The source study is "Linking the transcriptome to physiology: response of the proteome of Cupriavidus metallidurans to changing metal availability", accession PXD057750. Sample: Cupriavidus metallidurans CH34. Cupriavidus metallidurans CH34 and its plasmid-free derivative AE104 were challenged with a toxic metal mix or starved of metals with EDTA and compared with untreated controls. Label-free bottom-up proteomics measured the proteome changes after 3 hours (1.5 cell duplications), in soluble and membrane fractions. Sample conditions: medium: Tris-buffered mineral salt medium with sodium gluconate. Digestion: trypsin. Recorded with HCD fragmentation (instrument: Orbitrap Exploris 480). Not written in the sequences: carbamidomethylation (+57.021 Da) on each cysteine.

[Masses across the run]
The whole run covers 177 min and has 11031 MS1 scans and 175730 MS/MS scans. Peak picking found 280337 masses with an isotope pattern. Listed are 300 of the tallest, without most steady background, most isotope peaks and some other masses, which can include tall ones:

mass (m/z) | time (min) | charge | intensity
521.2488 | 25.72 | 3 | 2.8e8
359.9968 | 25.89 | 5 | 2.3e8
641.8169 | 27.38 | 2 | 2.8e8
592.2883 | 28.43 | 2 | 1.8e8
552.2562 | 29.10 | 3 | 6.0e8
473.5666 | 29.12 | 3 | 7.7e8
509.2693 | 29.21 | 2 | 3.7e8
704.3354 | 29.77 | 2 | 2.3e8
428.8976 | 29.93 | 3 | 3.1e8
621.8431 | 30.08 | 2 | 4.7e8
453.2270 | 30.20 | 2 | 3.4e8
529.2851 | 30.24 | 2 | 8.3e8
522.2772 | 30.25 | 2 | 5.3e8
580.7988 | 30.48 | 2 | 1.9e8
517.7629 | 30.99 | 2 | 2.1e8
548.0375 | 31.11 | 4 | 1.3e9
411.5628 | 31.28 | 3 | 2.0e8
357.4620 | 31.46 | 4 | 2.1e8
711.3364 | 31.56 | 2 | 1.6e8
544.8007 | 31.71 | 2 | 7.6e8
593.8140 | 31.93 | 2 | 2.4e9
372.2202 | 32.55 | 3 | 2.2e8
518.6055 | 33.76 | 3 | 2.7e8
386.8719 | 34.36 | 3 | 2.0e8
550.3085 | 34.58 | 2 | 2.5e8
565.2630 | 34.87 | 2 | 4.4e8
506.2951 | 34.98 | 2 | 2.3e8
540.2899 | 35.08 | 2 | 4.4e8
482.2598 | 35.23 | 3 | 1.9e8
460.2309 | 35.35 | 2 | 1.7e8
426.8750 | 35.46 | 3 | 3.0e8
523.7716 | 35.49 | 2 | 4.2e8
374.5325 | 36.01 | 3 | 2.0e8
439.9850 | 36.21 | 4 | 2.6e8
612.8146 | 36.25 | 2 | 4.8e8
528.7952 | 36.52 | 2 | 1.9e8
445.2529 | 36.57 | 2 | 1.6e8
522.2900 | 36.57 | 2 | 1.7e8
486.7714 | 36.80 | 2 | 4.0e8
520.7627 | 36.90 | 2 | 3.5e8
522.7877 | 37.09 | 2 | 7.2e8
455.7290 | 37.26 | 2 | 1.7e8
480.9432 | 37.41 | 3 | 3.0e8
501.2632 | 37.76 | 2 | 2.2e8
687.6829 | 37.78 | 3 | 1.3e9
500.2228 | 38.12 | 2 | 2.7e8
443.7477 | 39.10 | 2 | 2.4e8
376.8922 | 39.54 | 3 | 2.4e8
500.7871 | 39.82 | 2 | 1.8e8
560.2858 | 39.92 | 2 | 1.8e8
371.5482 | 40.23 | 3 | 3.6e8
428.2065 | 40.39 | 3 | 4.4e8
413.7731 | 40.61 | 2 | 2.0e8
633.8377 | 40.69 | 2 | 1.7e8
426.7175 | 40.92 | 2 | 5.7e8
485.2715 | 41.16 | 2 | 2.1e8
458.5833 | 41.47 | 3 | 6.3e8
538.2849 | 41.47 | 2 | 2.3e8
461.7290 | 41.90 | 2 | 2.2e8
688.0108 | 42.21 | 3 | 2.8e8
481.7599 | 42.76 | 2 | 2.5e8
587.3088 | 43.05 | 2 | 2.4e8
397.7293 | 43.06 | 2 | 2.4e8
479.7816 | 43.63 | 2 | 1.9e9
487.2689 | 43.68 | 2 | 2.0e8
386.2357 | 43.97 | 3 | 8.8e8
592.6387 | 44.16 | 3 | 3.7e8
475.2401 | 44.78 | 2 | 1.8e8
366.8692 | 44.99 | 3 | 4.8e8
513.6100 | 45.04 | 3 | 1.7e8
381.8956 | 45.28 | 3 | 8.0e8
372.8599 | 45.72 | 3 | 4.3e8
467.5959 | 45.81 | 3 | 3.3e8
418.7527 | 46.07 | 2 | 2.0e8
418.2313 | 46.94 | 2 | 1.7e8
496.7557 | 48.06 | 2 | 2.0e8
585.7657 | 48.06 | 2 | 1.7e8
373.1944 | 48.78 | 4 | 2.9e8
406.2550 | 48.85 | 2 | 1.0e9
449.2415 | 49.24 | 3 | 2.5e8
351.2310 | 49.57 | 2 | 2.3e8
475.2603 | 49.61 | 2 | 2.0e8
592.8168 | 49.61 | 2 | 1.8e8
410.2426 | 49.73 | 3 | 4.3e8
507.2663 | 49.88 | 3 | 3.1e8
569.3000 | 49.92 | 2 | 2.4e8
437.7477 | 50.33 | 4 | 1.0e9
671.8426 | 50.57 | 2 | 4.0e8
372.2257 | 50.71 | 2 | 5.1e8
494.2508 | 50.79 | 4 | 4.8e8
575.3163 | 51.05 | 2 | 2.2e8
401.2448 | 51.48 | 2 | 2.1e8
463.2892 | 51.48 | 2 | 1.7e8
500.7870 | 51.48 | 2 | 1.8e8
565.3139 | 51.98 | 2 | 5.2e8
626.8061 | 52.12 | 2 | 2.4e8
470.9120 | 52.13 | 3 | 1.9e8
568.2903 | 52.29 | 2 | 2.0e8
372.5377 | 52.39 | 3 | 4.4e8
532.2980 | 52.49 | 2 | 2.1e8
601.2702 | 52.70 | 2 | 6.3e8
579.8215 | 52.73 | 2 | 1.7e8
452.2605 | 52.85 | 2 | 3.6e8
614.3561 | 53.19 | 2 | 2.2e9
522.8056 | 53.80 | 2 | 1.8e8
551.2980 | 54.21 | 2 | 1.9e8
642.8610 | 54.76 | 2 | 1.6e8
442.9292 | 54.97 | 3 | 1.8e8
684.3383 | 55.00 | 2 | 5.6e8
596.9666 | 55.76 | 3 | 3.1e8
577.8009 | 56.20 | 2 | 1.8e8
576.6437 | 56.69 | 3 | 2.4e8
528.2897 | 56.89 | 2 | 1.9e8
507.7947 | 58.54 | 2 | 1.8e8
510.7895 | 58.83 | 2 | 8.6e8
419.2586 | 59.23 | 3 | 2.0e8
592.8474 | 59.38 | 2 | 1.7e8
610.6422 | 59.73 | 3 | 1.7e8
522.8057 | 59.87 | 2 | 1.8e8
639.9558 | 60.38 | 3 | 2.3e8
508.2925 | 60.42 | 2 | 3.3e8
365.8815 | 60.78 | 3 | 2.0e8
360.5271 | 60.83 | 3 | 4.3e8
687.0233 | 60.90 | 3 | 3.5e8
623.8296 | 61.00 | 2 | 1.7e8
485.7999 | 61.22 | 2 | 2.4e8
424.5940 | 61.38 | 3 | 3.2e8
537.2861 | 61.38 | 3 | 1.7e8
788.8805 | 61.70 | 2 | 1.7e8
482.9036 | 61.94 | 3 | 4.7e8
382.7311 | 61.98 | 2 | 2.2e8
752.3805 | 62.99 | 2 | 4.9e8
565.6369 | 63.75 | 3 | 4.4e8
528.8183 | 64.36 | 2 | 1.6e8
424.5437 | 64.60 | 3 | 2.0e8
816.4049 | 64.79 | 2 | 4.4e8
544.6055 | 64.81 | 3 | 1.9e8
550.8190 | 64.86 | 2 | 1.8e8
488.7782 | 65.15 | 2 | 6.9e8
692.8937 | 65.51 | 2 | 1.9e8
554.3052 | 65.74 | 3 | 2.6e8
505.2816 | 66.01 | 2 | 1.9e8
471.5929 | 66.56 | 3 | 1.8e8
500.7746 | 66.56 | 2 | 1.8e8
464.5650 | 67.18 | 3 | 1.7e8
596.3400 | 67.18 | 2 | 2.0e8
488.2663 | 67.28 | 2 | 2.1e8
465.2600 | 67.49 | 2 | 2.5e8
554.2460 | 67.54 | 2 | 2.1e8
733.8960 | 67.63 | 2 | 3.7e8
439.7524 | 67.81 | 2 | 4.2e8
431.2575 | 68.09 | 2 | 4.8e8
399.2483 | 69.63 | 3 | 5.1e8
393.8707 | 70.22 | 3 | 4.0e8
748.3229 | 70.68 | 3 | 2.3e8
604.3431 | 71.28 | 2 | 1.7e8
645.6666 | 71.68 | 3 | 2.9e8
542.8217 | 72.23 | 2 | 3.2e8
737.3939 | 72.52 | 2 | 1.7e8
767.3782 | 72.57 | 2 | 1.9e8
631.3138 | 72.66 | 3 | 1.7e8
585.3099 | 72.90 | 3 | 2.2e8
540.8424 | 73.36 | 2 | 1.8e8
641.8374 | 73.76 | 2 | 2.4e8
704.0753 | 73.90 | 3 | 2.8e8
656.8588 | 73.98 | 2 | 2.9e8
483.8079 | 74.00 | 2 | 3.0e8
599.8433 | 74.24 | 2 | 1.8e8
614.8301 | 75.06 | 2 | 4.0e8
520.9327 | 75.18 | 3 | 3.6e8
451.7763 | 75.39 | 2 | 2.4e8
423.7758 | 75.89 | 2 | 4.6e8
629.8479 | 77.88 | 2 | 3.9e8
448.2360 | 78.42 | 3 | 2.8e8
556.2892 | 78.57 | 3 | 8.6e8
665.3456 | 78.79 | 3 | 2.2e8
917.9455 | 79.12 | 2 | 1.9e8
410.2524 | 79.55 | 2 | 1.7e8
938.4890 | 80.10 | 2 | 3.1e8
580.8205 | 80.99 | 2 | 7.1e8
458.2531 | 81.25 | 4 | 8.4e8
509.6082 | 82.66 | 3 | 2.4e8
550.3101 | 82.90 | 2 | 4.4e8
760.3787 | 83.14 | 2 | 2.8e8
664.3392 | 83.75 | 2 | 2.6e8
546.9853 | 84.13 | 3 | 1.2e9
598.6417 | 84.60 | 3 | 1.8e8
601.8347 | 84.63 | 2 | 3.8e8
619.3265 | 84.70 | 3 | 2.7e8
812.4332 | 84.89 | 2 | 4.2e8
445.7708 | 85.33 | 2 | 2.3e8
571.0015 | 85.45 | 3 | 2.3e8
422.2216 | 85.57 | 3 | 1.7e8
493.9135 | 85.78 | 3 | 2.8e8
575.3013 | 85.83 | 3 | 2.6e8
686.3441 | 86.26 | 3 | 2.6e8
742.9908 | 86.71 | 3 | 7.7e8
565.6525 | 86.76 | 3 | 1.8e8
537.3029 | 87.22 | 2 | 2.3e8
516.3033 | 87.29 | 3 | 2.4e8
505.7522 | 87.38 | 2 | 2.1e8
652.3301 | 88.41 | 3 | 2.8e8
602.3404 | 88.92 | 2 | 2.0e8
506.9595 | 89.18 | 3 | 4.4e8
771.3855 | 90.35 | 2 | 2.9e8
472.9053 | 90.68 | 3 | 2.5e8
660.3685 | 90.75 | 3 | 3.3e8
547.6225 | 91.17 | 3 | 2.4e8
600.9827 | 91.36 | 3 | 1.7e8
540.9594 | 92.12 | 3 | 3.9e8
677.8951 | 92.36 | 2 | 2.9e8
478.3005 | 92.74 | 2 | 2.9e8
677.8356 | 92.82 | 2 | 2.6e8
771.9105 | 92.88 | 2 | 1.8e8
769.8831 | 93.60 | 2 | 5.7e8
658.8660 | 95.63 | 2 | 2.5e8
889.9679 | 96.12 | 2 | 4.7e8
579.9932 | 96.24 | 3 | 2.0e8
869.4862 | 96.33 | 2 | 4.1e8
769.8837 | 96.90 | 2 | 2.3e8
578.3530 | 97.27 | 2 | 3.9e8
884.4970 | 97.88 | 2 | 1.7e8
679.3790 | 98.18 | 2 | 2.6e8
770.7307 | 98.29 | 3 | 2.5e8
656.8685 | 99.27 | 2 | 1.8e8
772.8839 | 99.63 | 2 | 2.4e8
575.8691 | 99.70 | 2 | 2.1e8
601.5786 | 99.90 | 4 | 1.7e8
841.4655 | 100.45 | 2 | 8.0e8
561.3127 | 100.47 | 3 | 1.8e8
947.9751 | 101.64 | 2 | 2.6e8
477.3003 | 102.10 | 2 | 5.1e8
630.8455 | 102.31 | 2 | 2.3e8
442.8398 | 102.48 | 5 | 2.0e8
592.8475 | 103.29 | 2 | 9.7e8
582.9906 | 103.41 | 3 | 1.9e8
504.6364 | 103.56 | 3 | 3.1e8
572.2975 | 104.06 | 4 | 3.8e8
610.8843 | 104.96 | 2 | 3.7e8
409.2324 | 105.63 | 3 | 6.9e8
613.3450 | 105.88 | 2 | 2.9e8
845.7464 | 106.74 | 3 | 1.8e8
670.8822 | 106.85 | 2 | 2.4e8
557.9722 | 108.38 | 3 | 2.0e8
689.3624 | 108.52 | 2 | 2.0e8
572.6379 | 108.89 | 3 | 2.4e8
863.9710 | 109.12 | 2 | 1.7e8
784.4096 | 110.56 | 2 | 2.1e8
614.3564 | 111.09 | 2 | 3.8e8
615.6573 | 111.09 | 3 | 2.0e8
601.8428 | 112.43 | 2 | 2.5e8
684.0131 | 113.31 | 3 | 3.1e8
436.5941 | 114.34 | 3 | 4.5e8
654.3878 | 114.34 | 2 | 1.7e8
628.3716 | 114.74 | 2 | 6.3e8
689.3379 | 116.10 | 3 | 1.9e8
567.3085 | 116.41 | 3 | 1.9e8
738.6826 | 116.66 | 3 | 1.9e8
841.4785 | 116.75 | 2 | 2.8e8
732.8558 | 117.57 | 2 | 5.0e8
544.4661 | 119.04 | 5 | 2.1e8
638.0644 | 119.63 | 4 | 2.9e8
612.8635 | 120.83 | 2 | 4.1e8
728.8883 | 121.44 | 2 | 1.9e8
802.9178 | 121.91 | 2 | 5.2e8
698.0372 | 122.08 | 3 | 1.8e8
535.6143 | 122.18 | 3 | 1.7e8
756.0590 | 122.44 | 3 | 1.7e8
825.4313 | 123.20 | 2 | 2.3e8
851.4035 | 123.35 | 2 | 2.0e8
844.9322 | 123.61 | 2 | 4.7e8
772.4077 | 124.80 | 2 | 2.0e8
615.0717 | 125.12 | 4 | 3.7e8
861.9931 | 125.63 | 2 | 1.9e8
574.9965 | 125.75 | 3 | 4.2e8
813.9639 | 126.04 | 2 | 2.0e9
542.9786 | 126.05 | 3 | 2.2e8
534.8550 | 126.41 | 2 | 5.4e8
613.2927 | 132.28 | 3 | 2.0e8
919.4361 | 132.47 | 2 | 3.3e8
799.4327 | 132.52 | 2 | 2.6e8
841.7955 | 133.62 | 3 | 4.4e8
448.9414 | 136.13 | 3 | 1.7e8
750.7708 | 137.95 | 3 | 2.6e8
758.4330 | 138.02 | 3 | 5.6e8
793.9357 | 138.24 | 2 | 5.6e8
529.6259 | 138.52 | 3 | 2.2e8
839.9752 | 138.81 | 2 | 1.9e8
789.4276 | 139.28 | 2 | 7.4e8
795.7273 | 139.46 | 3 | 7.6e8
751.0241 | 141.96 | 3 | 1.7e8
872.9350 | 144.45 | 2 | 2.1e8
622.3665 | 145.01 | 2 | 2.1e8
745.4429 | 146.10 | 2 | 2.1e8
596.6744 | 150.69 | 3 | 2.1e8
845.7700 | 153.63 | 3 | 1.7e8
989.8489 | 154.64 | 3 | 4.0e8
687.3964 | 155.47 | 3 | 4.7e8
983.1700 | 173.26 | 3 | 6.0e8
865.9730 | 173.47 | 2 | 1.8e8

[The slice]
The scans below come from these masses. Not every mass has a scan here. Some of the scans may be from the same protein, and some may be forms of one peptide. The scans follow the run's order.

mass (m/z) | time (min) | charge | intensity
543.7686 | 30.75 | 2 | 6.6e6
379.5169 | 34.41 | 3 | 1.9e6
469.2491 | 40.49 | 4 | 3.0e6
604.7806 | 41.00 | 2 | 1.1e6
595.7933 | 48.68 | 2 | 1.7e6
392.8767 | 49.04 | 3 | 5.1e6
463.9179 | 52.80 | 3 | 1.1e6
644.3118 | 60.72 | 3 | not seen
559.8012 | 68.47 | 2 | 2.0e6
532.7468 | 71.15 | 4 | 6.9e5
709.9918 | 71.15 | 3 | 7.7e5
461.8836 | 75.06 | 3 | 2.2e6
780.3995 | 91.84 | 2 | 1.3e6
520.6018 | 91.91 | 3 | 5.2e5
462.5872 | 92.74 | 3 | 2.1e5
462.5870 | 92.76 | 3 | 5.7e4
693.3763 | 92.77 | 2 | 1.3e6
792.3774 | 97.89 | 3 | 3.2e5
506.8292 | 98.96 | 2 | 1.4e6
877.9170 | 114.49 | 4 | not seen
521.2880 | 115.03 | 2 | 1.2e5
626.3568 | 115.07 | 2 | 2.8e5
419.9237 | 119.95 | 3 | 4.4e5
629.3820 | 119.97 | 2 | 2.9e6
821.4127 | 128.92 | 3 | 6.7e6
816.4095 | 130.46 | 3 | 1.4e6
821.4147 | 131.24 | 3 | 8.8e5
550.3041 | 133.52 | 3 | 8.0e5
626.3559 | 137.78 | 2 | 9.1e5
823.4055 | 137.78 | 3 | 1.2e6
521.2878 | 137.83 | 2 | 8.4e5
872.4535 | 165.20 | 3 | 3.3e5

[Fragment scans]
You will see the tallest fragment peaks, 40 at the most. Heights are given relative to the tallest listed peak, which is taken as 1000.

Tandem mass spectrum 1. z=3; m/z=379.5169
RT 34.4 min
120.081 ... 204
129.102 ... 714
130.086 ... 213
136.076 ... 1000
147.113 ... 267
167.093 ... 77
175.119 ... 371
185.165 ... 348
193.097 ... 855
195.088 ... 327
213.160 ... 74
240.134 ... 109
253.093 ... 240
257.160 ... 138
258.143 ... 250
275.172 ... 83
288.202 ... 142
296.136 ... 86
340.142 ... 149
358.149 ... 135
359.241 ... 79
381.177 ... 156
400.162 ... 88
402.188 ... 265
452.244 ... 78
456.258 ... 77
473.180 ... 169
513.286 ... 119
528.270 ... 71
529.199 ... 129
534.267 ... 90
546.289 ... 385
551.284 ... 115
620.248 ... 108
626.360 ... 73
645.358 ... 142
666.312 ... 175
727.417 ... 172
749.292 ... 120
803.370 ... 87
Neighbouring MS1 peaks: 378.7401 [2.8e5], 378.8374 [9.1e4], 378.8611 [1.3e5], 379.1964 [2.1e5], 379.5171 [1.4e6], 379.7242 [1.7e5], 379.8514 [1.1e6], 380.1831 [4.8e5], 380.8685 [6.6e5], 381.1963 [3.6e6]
Assigned peaks:
  147.113 y1 +K
  275.172 y2 +Q
  551.284 y4 +FE
  666.312 y5 +D
  803.370 y6 +H
  402.188 y6++
  129.102 y1-H2O
  130.086 y1-NH3
  257.160 y2-H2O
  258.143 y2-NH3
  358.149 GYH internal
  400.162 HDF internal
  473.180 GYHD internal
  120.081 imm F
  136.076 imm Y
Leading candidate: IGYHDFEQK (99%)

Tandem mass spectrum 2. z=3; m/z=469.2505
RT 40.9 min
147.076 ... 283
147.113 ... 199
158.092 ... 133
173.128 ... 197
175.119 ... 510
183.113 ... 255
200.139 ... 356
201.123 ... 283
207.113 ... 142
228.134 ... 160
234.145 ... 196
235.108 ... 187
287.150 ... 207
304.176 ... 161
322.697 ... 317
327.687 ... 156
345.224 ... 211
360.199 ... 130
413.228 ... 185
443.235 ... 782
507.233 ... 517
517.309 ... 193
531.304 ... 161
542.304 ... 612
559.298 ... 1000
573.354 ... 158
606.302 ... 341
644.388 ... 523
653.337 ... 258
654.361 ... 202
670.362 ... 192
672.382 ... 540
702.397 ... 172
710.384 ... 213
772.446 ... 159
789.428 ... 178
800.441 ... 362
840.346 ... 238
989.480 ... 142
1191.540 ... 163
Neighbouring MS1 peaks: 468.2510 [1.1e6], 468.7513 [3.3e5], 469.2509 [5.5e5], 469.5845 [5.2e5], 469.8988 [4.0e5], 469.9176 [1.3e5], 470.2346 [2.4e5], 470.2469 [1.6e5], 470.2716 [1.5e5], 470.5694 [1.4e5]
Assigned peaks:
  175.119 y1 +R
  507.233 y4 +GQM(ox)
  606.302 y5 +V
  304.176 b2 +FR
  559.298 b5 +PTG
  672.382 b6 +I
  800.441 b7 +Q
  158.092 y1-NH3
  443.235 y4-CH4SO
  542.304 y5-CH4SO
  670.362 y6-CH4SO
  287.150 b2-NH3
  327.687 b6-H2O++
  531.304 a5
  644.388 a6
  772.446 a7
Leading candidate: FRPTGIQVGQM(ox)R (99%)

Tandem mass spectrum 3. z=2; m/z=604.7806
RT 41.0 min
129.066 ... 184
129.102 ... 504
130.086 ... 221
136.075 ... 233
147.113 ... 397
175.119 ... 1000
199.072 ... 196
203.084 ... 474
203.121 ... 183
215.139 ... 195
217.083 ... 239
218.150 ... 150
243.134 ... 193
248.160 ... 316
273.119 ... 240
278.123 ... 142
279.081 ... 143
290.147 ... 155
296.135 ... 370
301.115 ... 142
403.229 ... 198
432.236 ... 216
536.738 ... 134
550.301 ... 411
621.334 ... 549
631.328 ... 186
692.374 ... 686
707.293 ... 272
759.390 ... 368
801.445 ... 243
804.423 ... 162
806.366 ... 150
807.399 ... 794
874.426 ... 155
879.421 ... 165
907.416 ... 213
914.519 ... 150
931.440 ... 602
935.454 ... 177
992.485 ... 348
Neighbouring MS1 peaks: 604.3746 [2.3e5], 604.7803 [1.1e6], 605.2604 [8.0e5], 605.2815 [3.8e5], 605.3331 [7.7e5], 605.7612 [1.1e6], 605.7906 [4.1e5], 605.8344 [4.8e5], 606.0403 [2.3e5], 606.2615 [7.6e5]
Assigned peaks:
  175.119 y1 +R
  290.147 y2 +D
  403.229 y3 +I
  550.301 y4 +F
  621.334 y5 +A
  692.374 y6 +A
  807.399 y7 +D
  935.454 y8 +Q
  992.485 y9 +G
  217.083 b2 +TN(deam)
  273.119 y2-NH3
  199.072 b2-H2O
  301.115 N(deam)GQ internal
Leading candidate: TN(deam)GQDAAFIDR (98%)

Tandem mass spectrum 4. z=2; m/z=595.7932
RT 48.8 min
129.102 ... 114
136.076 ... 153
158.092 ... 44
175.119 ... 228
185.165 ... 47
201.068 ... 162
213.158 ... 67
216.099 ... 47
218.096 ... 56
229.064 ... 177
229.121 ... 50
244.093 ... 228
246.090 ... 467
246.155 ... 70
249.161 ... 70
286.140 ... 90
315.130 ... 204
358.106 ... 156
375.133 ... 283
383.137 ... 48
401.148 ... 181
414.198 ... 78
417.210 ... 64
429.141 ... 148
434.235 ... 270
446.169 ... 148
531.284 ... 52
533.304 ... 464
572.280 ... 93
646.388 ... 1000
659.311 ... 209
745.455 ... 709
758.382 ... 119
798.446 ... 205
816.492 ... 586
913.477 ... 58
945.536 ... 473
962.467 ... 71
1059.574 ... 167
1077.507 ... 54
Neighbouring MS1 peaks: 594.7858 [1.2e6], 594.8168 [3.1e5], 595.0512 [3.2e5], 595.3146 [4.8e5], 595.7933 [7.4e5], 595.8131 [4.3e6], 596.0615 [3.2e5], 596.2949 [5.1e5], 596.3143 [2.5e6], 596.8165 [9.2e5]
Assigned peaks:
  175.119 y1 +R
  572.280 y5
  659.311 y6 +S
  758.382 y7 +V
  962.467 y9 +GF
  1077.507 y10 +D
  229.121 b2 +LD
  286.140 b3 +G
  158.092 y1-NH3
Leading candidate: LDGFVSPEGNR (90%)
Another precursor seems to contribute: MNEAVIVSTAR, charge 2, m/z 595.81; its peaks: b2 246.090, y2 246.155, b3 375.133, y4 434.235, b4 446.169, y5 533.304, y6 646.388, y7 745.455, y8 816.492, y9 945.536, y10 1059.574

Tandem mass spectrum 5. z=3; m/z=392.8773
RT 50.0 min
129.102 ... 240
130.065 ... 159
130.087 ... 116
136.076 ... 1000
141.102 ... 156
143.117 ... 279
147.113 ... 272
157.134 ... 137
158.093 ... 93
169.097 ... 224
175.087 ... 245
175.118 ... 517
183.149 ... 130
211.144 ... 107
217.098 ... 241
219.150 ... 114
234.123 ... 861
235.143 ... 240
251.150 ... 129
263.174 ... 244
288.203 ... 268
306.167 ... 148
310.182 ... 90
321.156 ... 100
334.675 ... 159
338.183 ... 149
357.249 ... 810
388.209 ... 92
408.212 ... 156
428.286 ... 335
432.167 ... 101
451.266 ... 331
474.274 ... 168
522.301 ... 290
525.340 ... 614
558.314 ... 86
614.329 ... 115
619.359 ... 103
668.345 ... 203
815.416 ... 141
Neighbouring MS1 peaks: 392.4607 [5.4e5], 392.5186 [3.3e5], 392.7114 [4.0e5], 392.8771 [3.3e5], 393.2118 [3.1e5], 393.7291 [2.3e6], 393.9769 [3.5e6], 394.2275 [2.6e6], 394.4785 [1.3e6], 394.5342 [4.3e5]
Assigned peaks:
  175.118 y1 +R
  288.203 y2 +I
  474.274 y4 +GE
  306.167 y5++ +H
  668.345 y6 +G
  334.675 y6++
  815.416 y7 +F
  408.212 y7++
  158.093 y1-NH3
  235.143 a2
  136.076 imm Y
Leading candidate: YVVFGHGEIR (99%)

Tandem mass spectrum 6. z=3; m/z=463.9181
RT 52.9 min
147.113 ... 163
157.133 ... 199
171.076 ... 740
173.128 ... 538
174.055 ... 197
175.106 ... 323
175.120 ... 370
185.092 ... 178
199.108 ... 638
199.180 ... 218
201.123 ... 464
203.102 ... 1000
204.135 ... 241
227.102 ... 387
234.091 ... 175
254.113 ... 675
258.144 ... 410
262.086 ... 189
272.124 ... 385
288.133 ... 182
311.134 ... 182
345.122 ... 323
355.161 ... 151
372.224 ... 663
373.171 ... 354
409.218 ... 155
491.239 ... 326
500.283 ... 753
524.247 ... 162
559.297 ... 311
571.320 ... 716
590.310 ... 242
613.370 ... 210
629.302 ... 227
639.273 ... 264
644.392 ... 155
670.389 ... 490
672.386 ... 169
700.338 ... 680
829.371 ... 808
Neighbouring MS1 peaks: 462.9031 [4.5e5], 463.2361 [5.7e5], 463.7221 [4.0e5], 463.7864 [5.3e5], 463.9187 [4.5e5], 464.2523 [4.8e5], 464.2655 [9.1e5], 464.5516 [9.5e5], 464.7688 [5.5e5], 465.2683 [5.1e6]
Relative to scan 2, the neutral mass is about 16.00 Da lighter. Recurring here: scan 2's b5, b6 and y1. Moved by the same mass: that scan's y4 to 491.239, y5 to 590.310.
Assigned peaks:
  175.120 y1 +R
  491.239 y4 +GQM
  590.310 y5 +V
  559.297 b5
  672.386 b6 +I
  644.392 a6
Leading candidate: FRPTGIQVGQMR (90%)

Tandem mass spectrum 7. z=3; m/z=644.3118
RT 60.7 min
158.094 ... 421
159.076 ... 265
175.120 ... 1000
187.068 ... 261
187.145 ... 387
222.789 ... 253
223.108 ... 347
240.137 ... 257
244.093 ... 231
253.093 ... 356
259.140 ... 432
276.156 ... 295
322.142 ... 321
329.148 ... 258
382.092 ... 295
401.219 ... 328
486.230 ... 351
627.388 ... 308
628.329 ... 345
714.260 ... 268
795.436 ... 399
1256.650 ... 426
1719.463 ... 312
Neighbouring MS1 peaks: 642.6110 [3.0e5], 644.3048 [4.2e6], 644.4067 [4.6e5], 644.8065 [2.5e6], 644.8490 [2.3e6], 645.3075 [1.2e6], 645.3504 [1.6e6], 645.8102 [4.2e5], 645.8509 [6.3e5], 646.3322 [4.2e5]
Assigned peaks: no assignments
Leading candidate: none found

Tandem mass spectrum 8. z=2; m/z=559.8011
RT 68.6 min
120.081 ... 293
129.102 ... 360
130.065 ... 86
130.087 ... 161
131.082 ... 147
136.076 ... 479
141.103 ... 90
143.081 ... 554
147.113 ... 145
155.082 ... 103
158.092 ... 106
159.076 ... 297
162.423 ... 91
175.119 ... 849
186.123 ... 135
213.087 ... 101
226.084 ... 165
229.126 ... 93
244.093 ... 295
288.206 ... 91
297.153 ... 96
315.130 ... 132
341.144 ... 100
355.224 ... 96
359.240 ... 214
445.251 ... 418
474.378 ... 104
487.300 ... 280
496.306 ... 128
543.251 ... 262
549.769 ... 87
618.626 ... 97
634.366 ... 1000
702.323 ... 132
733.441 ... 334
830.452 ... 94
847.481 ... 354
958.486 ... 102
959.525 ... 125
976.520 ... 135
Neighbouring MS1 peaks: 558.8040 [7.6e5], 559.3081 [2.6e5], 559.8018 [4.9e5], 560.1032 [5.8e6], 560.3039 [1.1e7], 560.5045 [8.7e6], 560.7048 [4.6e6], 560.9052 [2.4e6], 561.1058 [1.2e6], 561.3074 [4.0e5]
Assigned peaks:
  175.119 y1 +R
  288.206 y2 +I
  359.240 y3 +A
  487.300 y4 +Q
  634.366 y5 +F
  733.441 y6 +V
  847.481 y7 +N
  976.520 y8 +E
  143.081 b2 +AA
  158.092 y1-NH3
  830.452 y7-NH3
  244.093 EN internal
  315.130 AEN internal
  120.081 imm F
Leading candidate: AAENVFQAIR (99%)

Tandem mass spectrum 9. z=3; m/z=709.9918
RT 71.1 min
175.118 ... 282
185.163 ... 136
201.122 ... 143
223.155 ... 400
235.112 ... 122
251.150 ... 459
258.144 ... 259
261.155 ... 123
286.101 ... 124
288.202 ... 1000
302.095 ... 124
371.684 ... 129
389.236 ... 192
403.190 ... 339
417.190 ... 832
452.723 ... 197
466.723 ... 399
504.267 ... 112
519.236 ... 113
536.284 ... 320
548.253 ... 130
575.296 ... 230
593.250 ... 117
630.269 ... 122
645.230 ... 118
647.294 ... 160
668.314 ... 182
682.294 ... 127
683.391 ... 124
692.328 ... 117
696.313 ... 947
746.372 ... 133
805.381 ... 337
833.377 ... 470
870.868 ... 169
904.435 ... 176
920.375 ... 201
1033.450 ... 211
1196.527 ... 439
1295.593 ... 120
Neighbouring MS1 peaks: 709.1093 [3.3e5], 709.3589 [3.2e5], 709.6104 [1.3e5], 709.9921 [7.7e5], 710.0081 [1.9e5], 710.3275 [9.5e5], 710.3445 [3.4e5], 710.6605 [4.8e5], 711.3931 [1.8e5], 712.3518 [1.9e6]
Assigned peaks:
  389.236 y3 +LEK
  504.267 y4 +D
  575.296 y5 +A
  403.190 y7++ +DD
  920.375 y8 +D
  1033.450 y9 +I
  1196.527 y10 +Y
  1295.593 y11 +V
  251.150 b2 +HL
  536.284 b5 +DGI
  696.313 b6 +C
  833.377 b7 +H
  417.190 b7++
  466.723 b8++ +V
  548.253 b9++ +Y
  258.144 y2-H2O
  223.155 a2
  668.314 a6
  805.381 a7
Leading candidate: HLDGICHVYIDDDADLEK (99%)
Another precursor seems to contribute: VLKDEGYVEDFSVQEEGGK, charge 3, m/z 710.01; its peaks: y3 261.155, y5 519.236, y6 647.294, y7 746.372

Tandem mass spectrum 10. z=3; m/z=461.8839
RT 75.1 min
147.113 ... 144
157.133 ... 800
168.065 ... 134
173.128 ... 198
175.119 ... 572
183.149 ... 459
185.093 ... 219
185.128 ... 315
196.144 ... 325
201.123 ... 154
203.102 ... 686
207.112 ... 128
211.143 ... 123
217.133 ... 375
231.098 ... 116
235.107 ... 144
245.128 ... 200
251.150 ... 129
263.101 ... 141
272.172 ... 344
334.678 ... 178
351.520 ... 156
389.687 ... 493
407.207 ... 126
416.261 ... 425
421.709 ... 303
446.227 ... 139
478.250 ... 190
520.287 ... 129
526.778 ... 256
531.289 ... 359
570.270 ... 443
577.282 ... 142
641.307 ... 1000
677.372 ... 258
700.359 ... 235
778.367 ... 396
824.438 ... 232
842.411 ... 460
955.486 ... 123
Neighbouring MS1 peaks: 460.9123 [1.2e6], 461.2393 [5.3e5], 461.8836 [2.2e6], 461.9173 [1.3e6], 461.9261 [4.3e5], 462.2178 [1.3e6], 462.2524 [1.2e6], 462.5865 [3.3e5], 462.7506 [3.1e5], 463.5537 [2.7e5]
Assigned peaks:
  175.119 y1 +R
  407.207 y3 +MT
  570.270 y4 +Y
  641.307 y5 +A
  778.367 y6 +H
  389.687 y6++
  446.227 y7++ +L
  577.282 y9++ +FD
  231.098 b2 +TE
  203.102 a2
Leading candidate: TEFDLHAYMTR (99%)

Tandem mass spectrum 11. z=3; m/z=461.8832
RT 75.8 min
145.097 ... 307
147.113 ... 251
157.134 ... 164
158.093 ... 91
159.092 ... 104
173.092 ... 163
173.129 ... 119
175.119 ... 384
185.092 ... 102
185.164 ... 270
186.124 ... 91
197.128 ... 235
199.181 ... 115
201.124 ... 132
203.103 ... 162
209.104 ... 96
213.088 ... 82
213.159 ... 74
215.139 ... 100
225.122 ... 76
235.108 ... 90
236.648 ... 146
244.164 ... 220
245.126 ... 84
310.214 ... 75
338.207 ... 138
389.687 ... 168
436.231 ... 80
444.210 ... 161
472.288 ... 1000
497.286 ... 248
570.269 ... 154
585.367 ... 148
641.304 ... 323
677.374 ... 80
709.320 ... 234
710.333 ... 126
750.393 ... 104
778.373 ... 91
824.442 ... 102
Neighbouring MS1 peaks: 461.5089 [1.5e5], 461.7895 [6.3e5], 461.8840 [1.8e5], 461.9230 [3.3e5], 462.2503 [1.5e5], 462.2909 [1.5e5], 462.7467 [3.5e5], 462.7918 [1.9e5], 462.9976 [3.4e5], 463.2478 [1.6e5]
Same precursor as scan 10. Recurring here: scan 10's y1, y4, y5, y6 and y6++.
Assigned peaks:
  175.119 y1 +R
  570.269 y4 +YMT
  641.304 y5 +A
  778.373 y6 +H
  389.687 y6++
  158.093 y1-NH3
  213.088 b2-H2O
  203.103 a2
Leading candidate: TEFDLHAYMTR (90%)

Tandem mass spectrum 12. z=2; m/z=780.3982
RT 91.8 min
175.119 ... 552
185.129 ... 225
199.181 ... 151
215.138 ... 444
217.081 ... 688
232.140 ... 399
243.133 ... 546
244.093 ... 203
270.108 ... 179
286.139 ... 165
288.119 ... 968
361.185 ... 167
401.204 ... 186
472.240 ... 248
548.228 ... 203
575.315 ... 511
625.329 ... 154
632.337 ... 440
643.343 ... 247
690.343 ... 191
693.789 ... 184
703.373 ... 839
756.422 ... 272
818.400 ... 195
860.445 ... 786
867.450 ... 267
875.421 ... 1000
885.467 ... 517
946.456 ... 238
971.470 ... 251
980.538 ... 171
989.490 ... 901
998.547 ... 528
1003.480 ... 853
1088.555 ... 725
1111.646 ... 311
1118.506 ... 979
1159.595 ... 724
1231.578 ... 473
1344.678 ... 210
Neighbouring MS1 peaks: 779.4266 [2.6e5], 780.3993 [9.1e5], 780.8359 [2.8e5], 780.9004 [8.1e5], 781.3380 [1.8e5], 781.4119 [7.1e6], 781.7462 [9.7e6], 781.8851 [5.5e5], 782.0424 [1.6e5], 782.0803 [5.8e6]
Assigned peaks:
  175.119 y1 +R
  575.315 y5
  690.343 y6 +D
  860.445 y8 +GL
  989.490 y9 +E
  1088.555 y10 +V
  1159.595 y11 +A
  217.081 b2 +TD
  288.119 b3 +A
  401.204 b4 +L
  472.240 b5 +A
  971.470 y9-H2O
  270.108 b3-H2O
  286.139 VEG internal
Leading candidate: TDALAVEGLDSAIER (99%)

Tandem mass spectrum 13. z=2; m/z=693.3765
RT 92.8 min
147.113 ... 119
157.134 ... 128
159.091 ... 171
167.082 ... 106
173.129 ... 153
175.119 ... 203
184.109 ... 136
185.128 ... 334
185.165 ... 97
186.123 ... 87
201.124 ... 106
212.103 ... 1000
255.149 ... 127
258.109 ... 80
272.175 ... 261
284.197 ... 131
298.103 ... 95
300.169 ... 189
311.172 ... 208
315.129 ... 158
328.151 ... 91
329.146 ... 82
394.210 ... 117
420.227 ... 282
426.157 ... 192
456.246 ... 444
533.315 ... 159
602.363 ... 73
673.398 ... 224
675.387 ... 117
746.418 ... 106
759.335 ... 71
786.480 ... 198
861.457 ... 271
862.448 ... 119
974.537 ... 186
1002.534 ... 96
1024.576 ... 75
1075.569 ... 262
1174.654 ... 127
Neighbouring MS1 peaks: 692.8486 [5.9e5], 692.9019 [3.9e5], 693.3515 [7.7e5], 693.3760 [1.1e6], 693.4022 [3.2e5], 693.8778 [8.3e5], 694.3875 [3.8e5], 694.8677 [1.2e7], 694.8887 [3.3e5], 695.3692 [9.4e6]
Assigned peaks:
  147.113 y1 +K
  420.227 y3 +CL
  533.315 y4 +L
  675.387 y6 +AA
  746.418 y7 +A
  861.457 y8 +D
  974.537 y9 +I
  1075.569 y10 +T
  1174.654 y11 +V
  212.103 b2 +PN
  311.172 b3 +V
  394.210 b4-H2O
  184.109 a2
  157.134 AL-CO internal
  173.129 VT-CO internal
  185.128 AL internal
  201.124 VT internal
  258.109 DAA internal
  329.146 DAAA internal
Leading candidate: PNVTIDAAALCLK (99%)

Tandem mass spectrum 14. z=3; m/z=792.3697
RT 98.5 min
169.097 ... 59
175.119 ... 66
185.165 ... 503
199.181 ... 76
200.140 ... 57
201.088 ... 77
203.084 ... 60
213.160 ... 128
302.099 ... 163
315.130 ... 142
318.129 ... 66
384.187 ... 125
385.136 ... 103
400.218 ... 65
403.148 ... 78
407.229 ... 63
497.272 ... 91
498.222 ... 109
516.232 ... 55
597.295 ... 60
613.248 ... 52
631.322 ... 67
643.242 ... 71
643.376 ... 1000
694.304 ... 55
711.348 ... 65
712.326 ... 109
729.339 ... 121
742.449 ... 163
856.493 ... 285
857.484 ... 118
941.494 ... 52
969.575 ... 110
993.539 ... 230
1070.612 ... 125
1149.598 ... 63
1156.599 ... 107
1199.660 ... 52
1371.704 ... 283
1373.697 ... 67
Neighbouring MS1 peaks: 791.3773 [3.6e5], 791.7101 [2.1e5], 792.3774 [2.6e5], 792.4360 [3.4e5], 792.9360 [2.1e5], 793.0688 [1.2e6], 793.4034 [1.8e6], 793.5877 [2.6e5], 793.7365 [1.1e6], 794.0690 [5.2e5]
Assigned peaks: no assignments
Leading candidate: no reliable match

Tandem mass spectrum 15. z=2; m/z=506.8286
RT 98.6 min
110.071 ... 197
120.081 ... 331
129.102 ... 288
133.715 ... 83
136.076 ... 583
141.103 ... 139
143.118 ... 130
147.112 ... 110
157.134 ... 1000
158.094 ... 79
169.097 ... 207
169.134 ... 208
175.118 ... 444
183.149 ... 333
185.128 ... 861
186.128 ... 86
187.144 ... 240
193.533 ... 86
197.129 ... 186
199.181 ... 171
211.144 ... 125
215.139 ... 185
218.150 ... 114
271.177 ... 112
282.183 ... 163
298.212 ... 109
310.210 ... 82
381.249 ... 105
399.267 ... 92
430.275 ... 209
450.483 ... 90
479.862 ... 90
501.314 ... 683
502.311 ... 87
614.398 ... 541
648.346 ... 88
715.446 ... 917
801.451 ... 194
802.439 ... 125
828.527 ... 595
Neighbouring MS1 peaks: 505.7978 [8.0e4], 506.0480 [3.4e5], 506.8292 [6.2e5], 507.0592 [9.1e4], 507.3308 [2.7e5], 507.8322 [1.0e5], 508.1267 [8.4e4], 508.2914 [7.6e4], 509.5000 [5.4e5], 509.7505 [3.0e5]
Assigned peaks:
  175.118 y1 +R
  430.275 y4 +AAI
  501.314 y5 +A
  614.398 y6 +I
  715.446 y7 +T
  828.527 y8 +L
  185.128 b2 +AL
  298.212 b3 +L
  158.094 y1-NH3
  271.177 y2-NH3
  381.249 b4-H2O
  157.134 a2
  187.144 LT-CO internal
  197.129 LT-H2O internal
  215.139 LT internal
Leading candidate: ALLTIAAAIR (99%)

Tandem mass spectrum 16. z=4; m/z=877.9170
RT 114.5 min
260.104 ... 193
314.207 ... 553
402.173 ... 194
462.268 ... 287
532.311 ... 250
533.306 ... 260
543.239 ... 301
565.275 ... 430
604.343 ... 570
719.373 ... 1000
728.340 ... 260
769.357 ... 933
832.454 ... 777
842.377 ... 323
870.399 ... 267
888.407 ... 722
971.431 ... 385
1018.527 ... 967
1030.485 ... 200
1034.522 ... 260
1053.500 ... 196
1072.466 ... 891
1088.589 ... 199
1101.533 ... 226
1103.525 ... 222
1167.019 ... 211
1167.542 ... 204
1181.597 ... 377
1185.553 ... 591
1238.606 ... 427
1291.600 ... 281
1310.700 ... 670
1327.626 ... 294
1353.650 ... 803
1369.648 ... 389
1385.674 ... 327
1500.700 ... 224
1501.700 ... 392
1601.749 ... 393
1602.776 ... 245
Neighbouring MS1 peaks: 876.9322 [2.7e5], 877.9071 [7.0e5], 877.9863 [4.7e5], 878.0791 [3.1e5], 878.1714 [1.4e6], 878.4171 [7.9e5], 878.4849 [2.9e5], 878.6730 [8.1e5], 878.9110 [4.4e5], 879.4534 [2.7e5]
Assigned peaks:
  565.275 y5
  728.340 y6 +Y
  842.377 y7 +N
  971.431 y8 +E
  1072.466 y9 +T
  1185.553 y10 +I
  1385.674 y12 +SI
  1500.700 y13 +D
  1601.749 y14 +T
  1291.600 y23++
  1103.525 y31+++
  1167.542 y10-H2O
  1053.500 b21-H2O++
  314.207 SII internal
  1501.700 y13 13C
Leading candidate: TVDGLDAAIAHINTYGSAHTDSIITENYTTGMR (90%)

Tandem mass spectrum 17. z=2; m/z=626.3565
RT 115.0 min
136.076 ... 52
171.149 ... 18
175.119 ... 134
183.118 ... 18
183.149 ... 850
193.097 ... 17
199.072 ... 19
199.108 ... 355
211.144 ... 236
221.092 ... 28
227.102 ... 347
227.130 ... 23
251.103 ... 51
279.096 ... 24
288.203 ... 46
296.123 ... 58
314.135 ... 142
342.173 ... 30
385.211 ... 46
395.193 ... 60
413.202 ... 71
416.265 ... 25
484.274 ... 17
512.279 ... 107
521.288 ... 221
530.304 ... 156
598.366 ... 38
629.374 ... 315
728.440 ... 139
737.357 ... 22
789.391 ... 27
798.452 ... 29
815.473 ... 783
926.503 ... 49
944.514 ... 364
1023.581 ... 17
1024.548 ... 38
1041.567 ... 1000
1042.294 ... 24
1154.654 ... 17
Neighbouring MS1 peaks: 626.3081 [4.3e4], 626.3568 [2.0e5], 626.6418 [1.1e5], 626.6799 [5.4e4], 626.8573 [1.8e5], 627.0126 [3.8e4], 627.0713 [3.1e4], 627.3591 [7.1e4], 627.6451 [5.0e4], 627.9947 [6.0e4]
Assigned peaks:
  175.119 y1 +R
  288.203 y2 +I
  416.265 y3 +Q
  530.304 y4 +N
  629.374 y5 +V
  728.440 y6 +V
  815.473 y7 +S
  944.514 y8 +E
  1041.567 y9 +P
  521.288 y9++
  1154.654 y10 +L
  211.144 b2 +PL
  798.452 y7-NH3
  926.503 y8-H2O
  1024.548 y9-NH3
  512.279 y9-H2O++
  183.149 a2
  199.108 PE-CO internal
  227.102 PE internal
  296.123 PES-H2O internal
  314.135 PES internal
  413.202 PESV internal
Leading candidate: PLPESVVNQIR (99%)

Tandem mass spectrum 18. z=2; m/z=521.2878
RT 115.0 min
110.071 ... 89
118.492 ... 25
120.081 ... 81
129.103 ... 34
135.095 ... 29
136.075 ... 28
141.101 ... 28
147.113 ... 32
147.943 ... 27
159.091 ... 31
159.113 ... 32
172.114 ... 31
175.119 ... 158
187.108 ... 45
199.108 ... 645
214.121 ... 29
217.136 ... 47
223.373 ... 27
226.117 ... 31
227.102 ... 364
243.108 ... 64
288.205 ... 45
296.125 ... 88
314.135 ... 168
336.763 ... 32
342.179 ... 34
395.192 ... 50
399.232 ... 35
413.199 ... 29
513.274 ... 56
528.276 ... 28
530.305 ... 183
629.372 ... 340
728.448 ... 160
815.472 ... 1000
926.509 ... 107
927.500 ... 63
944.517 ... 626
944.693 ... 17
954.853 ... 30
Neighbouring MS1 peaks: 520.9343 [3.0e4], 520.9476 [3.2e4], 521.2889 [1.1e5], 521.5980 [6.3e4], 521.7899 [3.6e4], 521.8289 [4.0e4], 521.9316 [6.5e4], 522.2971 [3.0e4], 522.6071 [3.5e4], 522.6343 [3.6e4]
Compared with scan 17, this peptide measures about 210.14 Da lighter. Recurring here: that scan's y1, y2, y4, y5, y6, y7 and y8.
Assigned peaks:
  175.119 y1 +R
  288.205 y2 +I
  530.305 y4 +NQ
  629.372 y5 +V
  728.448 y6 +V
  815.472 y7 +S
  944.517 y8 +E
  227.102 b2 +PE
  314.135 b3 +S
  413.199 b4 +V
  399.232 y3-NH3
  513.274 y4-NH3
  926.509 y8-H2O
  927.500 y8-NH3
  296.125 b3-H2O
  395.192 b4-H2O
  199.108 a2
  159.113 SV-CO internal
  187.108 SV internal
  214.121 VN internal
  243.108 NQ internal
  342.179 VNQ internal
Leading candidate: PESVVNQIR (99%)

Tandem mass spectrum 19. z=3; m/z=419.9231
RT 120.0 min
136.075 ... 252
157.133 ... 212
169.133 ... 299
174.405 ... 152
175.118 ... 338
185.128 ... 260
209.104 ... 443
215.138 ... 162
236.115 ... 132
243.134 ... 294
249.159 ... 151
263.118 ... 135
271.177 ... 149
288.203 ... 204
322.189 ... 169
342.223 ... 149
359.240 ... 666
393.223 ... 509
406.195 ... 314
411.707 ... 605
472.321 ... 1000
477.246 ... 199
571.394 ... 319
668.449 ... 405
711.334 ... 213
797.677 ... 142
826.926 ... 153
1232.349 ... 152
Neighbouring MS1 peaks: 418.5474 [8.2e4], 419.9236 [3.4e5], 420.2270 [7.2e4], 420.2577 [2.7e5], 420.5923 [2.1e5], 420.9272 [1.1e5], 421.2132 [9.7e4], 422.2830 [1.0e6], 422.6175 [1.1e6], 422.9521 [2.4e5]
Assigned peaks:
  175.118 y1 +R
  288.203 y2 +I
  359.240 y3 +A
  472.321 y4 +L
  571.394 y5 +V
  668.449 y6 +P
  243.134 b2 +LE
  406.195 b3 +Y
  271.177 y2-NH3
  215.138 a2
  157.133 LA-CO internal
  185.128 LA internal
  136.075 imm Y
Leading candidate: LEYLAPVLAIR (99%)

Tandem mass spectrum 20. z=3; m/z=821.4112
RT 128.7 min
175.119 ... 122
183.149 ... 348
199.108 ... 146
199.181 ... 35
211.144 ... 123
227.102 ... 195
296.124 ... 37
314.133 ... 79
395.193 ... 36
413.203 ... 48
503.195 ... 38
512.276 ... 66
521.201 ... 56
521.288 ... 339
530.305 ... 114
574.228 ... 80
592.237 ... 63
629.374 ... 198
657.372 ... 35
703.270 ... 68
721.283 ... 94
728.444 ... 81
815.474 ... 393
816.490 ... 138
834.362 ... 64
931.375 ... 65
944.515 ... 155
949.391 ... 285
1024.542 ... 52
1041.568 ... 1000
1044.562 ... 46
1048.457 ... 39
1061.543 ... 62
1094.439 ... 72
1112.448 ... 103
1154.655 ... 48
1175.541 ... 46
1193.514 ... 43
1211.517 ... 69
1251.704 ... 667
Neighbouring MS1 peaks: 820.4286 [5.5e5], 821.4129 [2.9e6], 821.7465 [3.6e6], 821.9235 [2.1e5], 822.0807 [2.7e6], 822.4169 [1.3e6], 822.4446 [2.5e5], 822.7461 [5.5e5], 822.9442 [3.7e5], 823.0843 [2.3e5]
Relative to scan 17, the neutral mass is about 1210.51 Da heavier. The peaks in common include scan 17's y4, y5, y6, y7, y8, y9, y9++ and y10.
Assigned peaks:
  175.119 y1 +R
  530.305 y4 +NQI
  629.374 y5 +V
  728.444 y6 +V
  815.474 y7 +S
  944.515 y8 +E
  1041.568 y9 +P
  521.288 y9++
  1154.655 y10 +L
  1251.704 y11 +P
  521.201 b6
  592.237 b7 +A
  721.283 b8 +E
  834.362 b9 +L
  949.391 b10 +D
  1112.448 b11 +Y
  1211.517 b12 +V
  1024.542 y9-NH3
  512.276 y9-H2O++
  503.195 b6-H2O
  574.228 b7-H2O
  703.270 b8-H2O
  931.375 b10-H2O
  1048.457 b11-CH4SO
  1094.439 b11-H2O
  1193.514 b12-H2O
  183.149 PL-CO internal
  199.108 PE-CO internal
  211.144 PL internal
  227.102 PE internal
  296.124 PES-H2O internal
  314.133 PES internal
  413.203 PESV internal
Leading candidate: SGGTM(ox)AAELDYVPLPESVVNQIR (99%)

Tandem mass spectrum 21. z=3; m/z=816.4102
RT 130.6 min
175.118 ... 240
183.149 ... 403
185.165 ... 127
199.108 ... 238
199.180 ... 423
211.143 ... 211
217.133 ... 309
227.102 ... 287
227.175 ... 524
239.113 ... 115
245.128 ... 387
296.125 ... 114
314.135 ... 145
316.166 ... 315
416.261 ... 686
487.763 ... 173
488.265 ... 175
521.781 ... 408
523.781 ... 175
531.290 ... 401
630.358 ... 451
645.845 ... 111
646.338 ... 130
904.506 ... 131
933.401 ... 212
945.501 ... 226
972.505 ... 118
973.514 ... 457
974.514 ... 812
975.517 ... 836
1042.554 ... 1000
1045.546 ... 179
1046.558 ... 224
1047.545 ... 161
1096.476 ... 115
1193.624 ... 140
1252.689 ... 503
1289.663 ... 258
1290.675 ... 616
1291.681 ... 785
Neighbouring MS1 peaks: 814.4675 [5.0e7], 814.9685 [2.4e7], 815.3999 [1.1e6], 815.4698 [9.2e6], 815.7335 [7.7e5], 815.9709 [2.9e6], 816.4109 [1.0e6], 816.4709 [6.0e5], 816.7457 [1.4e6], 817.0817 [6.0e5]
Assigned peaks:
  175.118 y1 +R
  416.261 y3 +QI
  531.290 y4 +N(deam)
  630.358 y5 +V
  945.501 y8 +ESV
  1042.554 y9 +P
  521.781 y9++
  1252.689 y11 +PL
  933.401 b10
  296.125 PES-H2O internal
  314.135 PES internal
Leading candidate: SGGTMAAELDYVPLPESVVN(deam)QIR (90%)

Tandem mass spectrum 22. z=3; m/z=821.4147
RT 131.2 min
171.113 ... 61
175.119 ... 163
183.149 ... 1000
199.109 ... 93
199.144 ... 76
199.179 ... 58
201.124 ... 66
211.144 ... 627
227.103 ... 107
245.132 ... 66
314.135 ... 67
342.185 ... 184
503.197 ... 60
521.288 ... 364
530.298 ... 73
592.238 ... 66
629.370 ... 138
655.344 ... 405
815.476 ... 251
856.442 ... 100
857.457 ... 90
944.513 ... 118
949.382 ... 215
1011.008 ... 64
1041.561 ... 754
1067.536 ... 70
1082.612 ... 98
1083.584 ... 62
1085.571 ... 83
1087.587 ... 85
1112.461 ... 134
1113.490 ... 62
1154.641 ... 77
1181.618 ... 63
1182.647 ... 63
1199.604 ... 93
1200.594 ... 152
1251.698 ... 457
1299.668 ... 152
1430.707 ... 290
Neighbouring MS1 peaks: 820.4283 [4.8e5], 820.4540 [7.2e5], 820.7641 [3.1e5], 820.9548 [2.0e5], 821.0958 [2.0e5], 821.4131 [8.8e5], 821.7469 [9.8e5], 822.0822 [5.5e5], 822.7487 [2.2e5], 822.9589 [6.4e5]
Same precursor as scan 20, but 3 min later. Recurring here: that scan's y4, y5, y7, y8, y9, y9++, y10 and y11.
Assigned peaks:
  175.119 y1 +R
  530.298 y4 +NQI
  629.370 y5 +V
  815.476 y7 +SV
  944.513 y8 +E
  1041.561 y9 +P
  521.288 y9++
  1154.641 y10 +L
  1251.698 y11 +P
  592.238 b7
  949.382 b10 +ELD
  1112.461 b11 +Y
  503.197 b6-H2O
  314.135 PES internal
Leading candidate: SGGTM(ox)AAELDYVPLPESVVNQIR (99%)

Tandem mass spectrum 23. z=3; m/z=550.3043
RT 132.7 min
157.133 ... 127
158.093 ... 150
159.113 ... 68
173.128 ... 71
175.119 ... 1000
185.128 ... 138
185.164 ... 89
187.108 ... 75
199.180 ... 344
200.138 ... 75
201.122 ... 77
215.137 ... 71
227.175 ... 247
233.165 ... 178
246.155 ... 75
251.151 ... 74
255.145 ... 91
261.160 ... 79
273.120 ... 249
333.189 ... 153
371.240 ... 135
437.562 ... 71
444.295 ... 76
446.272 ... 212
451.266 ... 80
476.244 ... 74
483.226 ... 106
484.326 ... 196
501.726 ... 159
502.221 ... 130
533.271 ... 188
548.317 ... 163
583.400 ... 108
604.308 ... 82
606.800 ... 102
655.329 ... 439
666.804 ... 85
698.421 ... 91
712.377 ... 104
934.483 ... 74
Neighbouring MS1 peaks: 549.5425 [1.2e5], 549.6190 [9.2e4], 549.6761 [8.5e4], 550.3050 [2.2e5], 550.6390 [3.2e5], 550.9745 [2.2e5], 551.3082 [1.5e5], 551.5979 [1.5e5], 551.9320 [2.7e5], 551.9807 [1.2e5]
Assigned peaks:
  175.119 y1 +R
  371.240 y3 +VP
  484.326 y4 +I
  698.421 y6 +DV
  227.175 b2 +LI
  158.093 y1-NH3
  255.145 y2-NH3
  199.180 a2
Leading candidate: LITMTEYVDVIVPR (90%)

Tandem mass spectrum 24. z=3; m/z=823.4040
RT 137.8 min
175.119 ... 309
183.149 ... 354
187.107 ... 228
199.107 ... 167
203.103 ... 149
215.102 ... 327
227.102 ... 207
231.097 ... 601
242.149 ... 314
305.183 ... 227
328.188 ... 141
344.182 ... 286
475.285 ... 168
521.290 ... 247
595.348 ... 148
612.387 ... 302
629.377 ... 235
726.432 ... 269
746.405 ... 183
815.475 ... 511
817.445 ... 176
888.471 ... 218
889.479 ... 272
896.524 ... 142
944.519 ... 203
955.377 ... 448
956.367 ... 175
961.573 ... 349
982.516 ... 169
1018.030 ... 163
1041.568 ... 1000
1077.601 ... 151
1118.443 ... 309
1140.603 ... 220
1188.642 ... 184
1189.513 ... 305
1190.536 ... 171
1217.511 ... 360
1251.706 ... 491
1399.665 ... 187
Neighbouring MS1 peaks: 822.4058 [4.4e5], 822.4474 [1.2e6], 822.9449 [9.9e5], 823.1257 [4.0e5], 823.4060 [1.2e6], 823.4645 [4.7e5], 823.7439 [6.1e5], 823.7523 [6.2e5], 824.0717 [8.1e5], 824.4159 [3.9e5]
Assigned peaks:
  175.119 y1 +R
  629.377 y5
  815.475 y7 +SV
  944.519 y8 +E
  1041.568 y9 +P
  521.290 y9++
  1251.706 y11 +PL
  982.516 y17++
  1018.030 y18++ +A
  955.377 b10
  1118.443 b11 +Y
  1217.511 b12 +V
  1189.513 a12
  187.107 SV internal
  199.107 PE-CO internal
  227.102 PE internal
  242.149 QI internal
Leading candidate: SGGTMAAELDYVPLPESVVNQIR with a sodium ion in place of a proton (+21.982 Da) (unlocalised) (40%)

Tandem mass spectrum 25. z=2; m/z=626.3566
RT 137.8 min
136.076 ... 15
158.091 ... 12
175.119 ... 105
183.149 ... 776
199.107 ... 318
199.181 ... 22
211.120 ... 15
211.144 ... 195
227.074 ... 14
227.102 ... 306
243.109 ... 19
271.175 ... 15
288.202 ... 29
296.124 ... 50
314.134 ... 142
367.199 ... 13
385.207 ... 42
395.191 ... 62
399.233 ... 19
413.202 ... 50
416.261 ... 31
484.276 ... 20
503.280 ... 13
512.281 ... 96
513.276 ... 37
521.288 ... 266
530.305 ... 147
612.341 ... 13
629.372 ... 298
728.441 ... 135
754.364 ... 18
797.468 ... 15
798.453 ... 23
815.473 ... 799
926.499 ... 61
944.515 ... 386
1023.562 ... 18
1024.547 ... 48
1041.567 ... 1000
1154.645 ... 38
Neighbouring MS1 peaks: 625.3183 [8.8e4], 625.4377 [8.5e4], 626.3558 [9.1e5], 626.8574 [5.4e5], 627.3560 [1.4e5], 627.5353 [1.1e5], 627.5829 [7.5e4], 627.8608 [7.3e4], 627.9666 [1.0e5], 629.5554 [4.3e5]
Same precursor as scan 17, but 23 min later. The peaks in common include scan 17's y4, y5, y6, y7, y8, y9, y9++ and y10.
Assigned peaks:
  175.119 y1 +R
  288.202 y2 +I
  416.261 y3 +Q
  530.305 y4 +N
  629.372 y5 +V
  728.441 y6 +V
  815.473 y7 +S
  944.515 y8 +E
  1041.567 y9 +P
  521.288 y9++
  1154.645 y10 +L
  211.144 b2 +PL
  158.091 y1-NH3
  271.175 y2-NH3
  399.233 y3-NH3
  513.276 y4-NH3
  612.341 y5-NH3
  797.468 y7-H2O
  798.453 y7-NH3
  926.499 y8-H2O
  1023.562 y9-H2O
  1024.547 y9-NH3
  512.281 y9-H2O++
  183.149 a2
  199.107 PE-CO internal
  227.102 PE internal
  243.109 NQ internal
  296.124 PES-H2O internal
  314.134 PES internal
  413.202 PESV internal
Leading candidate: PLPESVVNQIR (99%)

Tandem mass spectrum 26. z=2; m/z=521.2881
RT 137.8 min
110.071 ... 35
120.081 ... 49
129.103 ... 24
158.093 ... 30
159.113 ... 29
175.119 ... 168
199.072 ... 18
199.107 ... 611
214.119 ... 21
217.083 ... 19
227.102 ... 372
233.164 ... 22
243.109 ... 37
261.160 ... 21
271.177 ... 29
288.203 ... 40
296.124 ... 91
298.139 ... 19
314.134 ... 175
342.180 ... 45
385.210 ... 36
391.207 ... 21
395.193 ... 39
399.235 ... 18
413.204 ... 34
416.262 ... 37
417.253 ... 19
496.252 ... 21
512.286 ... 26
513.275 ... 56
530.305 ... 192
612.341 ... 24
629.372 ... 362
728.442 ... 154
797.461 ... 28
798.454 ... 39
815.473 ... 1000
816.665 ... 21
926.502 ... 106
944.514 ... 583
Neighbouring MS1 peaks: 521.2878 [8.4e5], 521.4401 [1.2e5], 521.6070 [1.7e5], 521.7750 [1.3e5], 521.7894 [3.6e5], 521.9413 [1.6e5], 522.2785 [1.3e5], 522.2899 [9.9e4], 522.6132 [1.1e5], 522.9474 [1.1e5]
Same precursor as scan 18, but 23 min later. Shared peaks include that scan's b4, y1, y2, y4, y5, y6, y7 and y8.
Assigned peaks:
  175.119 y1 +R
  288.203 y2 +I
  416.262 y3 +Q
  530.305 y4 +N
  629.372 y5 +V
  728.442 y6 +V
  815.473 y7 +S
  944.514 y8 +E
  227.102 b2 +PE
  314.134 b3 +S
  413.204 b4 +V
  158.093 y1-NH3
  271.177 y2-NH3
  399.235 y3-NH3
  513.275 y4-NH3
  612.341 y5-NH3
  797.461 y7-H2O
  926.502 y8-H2O
  296.124 b3-H2O
  395.193 b4-H2O
  199.107 a2
  385.210 a4
  512.286 precursor-H2O++
  199.072 ES-H2O internal
  214.119 VN internal
  217.083 ES internal
  243.109 NQ internal
  342.180 VNQ internal
Leading candidate: PESVVNQIR (99%)

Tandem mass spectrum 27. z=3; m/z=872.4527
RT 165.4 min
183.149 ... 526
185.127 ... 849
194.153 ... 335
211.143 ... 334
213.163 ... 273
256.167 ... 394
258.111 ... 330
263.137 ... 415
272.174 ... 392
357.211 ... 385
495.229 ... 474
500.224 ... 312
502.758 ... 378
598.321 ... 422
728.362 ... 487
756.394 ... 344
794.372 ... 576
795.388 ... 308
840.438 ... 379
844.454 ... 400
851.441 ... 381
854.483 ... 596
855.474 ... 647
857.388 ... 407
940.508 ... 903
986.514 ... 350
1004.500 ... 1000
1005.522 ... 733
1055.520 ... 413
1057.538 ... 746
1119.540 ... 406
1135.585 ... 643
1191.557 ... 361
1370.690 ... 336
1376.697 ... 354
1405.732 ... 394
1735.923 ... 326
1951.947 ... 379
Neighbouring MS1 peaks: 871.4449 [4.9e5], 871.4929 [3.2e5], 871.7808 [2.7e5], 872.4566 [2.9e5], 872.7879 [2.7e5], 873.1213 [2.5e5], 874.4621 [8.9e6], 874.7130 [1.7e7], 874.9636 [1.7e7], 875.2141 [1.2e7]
Assigned peaks:
  495.229 y4
  794.372 y7 +GEI
  1004.500 y9 +PI
  502.758 y9++
  1119.540 y10 +D
  185.127 b2 +AI
  256.167 b3 +A
  357.211 b4 +T
  1057.538 b11
  940.508 y9-CH4SO
  986.514 y9-H2O
Leading candidate: AIATMAAGLEQIAALADPIGEISNM(ox)K (90%)

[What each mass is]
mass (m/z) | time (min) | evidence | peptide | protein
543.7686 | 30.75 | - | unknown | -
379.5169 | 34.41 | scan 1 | IGYHDFEQK | prpB
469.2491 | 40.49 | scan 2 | FRPTGIQVGQM(ox)R | proA
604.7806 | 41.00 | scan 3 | TN(deam)GQDAAFIDR | proA
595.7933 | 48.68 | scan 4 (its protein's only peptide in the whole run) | LDGFVSPEGNR | DUF469 family protein (Q1LF62) (rests on one peptide)
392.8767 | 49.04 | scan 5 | YVVFGHGEIR | proA
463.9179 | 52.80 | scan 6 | FRPTGIQVGQMR | proA
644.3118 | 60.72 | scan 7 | unknown | -
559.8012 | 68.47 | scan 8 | AAENVFQAIR | prpB
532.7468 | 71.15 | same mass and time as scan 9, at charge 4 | HLDGICHVYIDDDADLEK | proA
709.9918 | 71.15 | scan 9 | HLDGICHVYIDDDADLEK | proA
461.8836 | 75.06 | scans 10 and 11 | TEFDLHAYMTR | proA
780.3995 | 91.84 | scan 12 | TDALAVEGLDSAIER | prpB
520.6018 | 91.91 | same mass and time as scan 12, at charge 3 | TDALAVEGLDSAIER | prpB
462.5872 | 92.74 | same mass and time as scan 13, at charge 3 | PNVTIDAAALCLK | proA
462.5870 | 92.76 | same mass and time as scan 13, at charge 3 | PNVTIDAAALCLK | proA
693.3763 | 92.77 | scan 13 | PNVTIDAAALCLK | proA
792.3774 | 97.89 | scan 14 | unknown | -
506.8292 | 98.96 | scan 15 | ALLTIAAAIR | proA
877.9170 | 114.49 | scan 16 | TVDGLDAAIAHINTYGSAHTDSIITENYTTGMR | proA
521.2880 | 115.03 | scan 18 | PESVVNQIR | pstS
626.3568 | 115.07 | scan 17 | PLPESVVNQIR | pstS
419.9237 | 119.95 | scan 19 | LEYLAPVLAIR | proA
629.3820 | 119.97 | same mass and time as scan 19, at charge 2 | LEYLAPVLAIR | proA
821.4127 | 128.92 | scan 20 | SGGTM(ox)AAELDYVPLPESVVNQIR | pstS
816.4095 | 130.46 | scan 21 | SGGTMAAELDYVPLPESVVN(deam)QIR | pstS
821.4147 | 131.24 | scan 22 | SGGTM(ox)AAELDYVPLPESVVNQIR | pstS
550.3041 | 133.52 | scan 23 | LITMTEYVDVIVPR | proA
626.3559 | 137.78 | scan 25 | PLPESVVNQIR | pstS
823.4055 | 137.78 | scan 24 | SGGTMAAELDYVPLPESVVNQIR plus a sodium ion in place of a proton (+21.982 Da), site not determined (only a guess) | pstS, if the peptide is right
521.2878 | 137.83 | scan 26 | PESVVNQIR | pstS
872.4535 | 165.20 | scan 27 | AIATMAAGLEQIAALADPIGEISNM(ox)K | proA

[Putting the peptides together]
- Scans 1, 8 and 12: 3 peptides of 2-methylisocitrate lyase (prpB, Q1LN06). These scans cover residues 165-179, 252-261 and 283-291 of its 302 residues.
- Scans 2, 3, 5, 6, 9, 10, 11, 13, 15, 16, 19, 23 and 27: 11 peptides of Gamma-glutamyl phosphate reductase (proA, Q1LJ33). These scans cover residues 2-12, 35-44, 63-73, 80-117, 131-143, 195-208, 228-245, 320-363 and 416-425 of its 426 residues.
- Scans 17, 18, 20, 21, 22, 25 and 26: 3 peptides of Phosphate-binding protein PstS (pstS, Q1LLB2). These scans cover residues 305-327 of its 343 residues. Scan 24 may belong here too.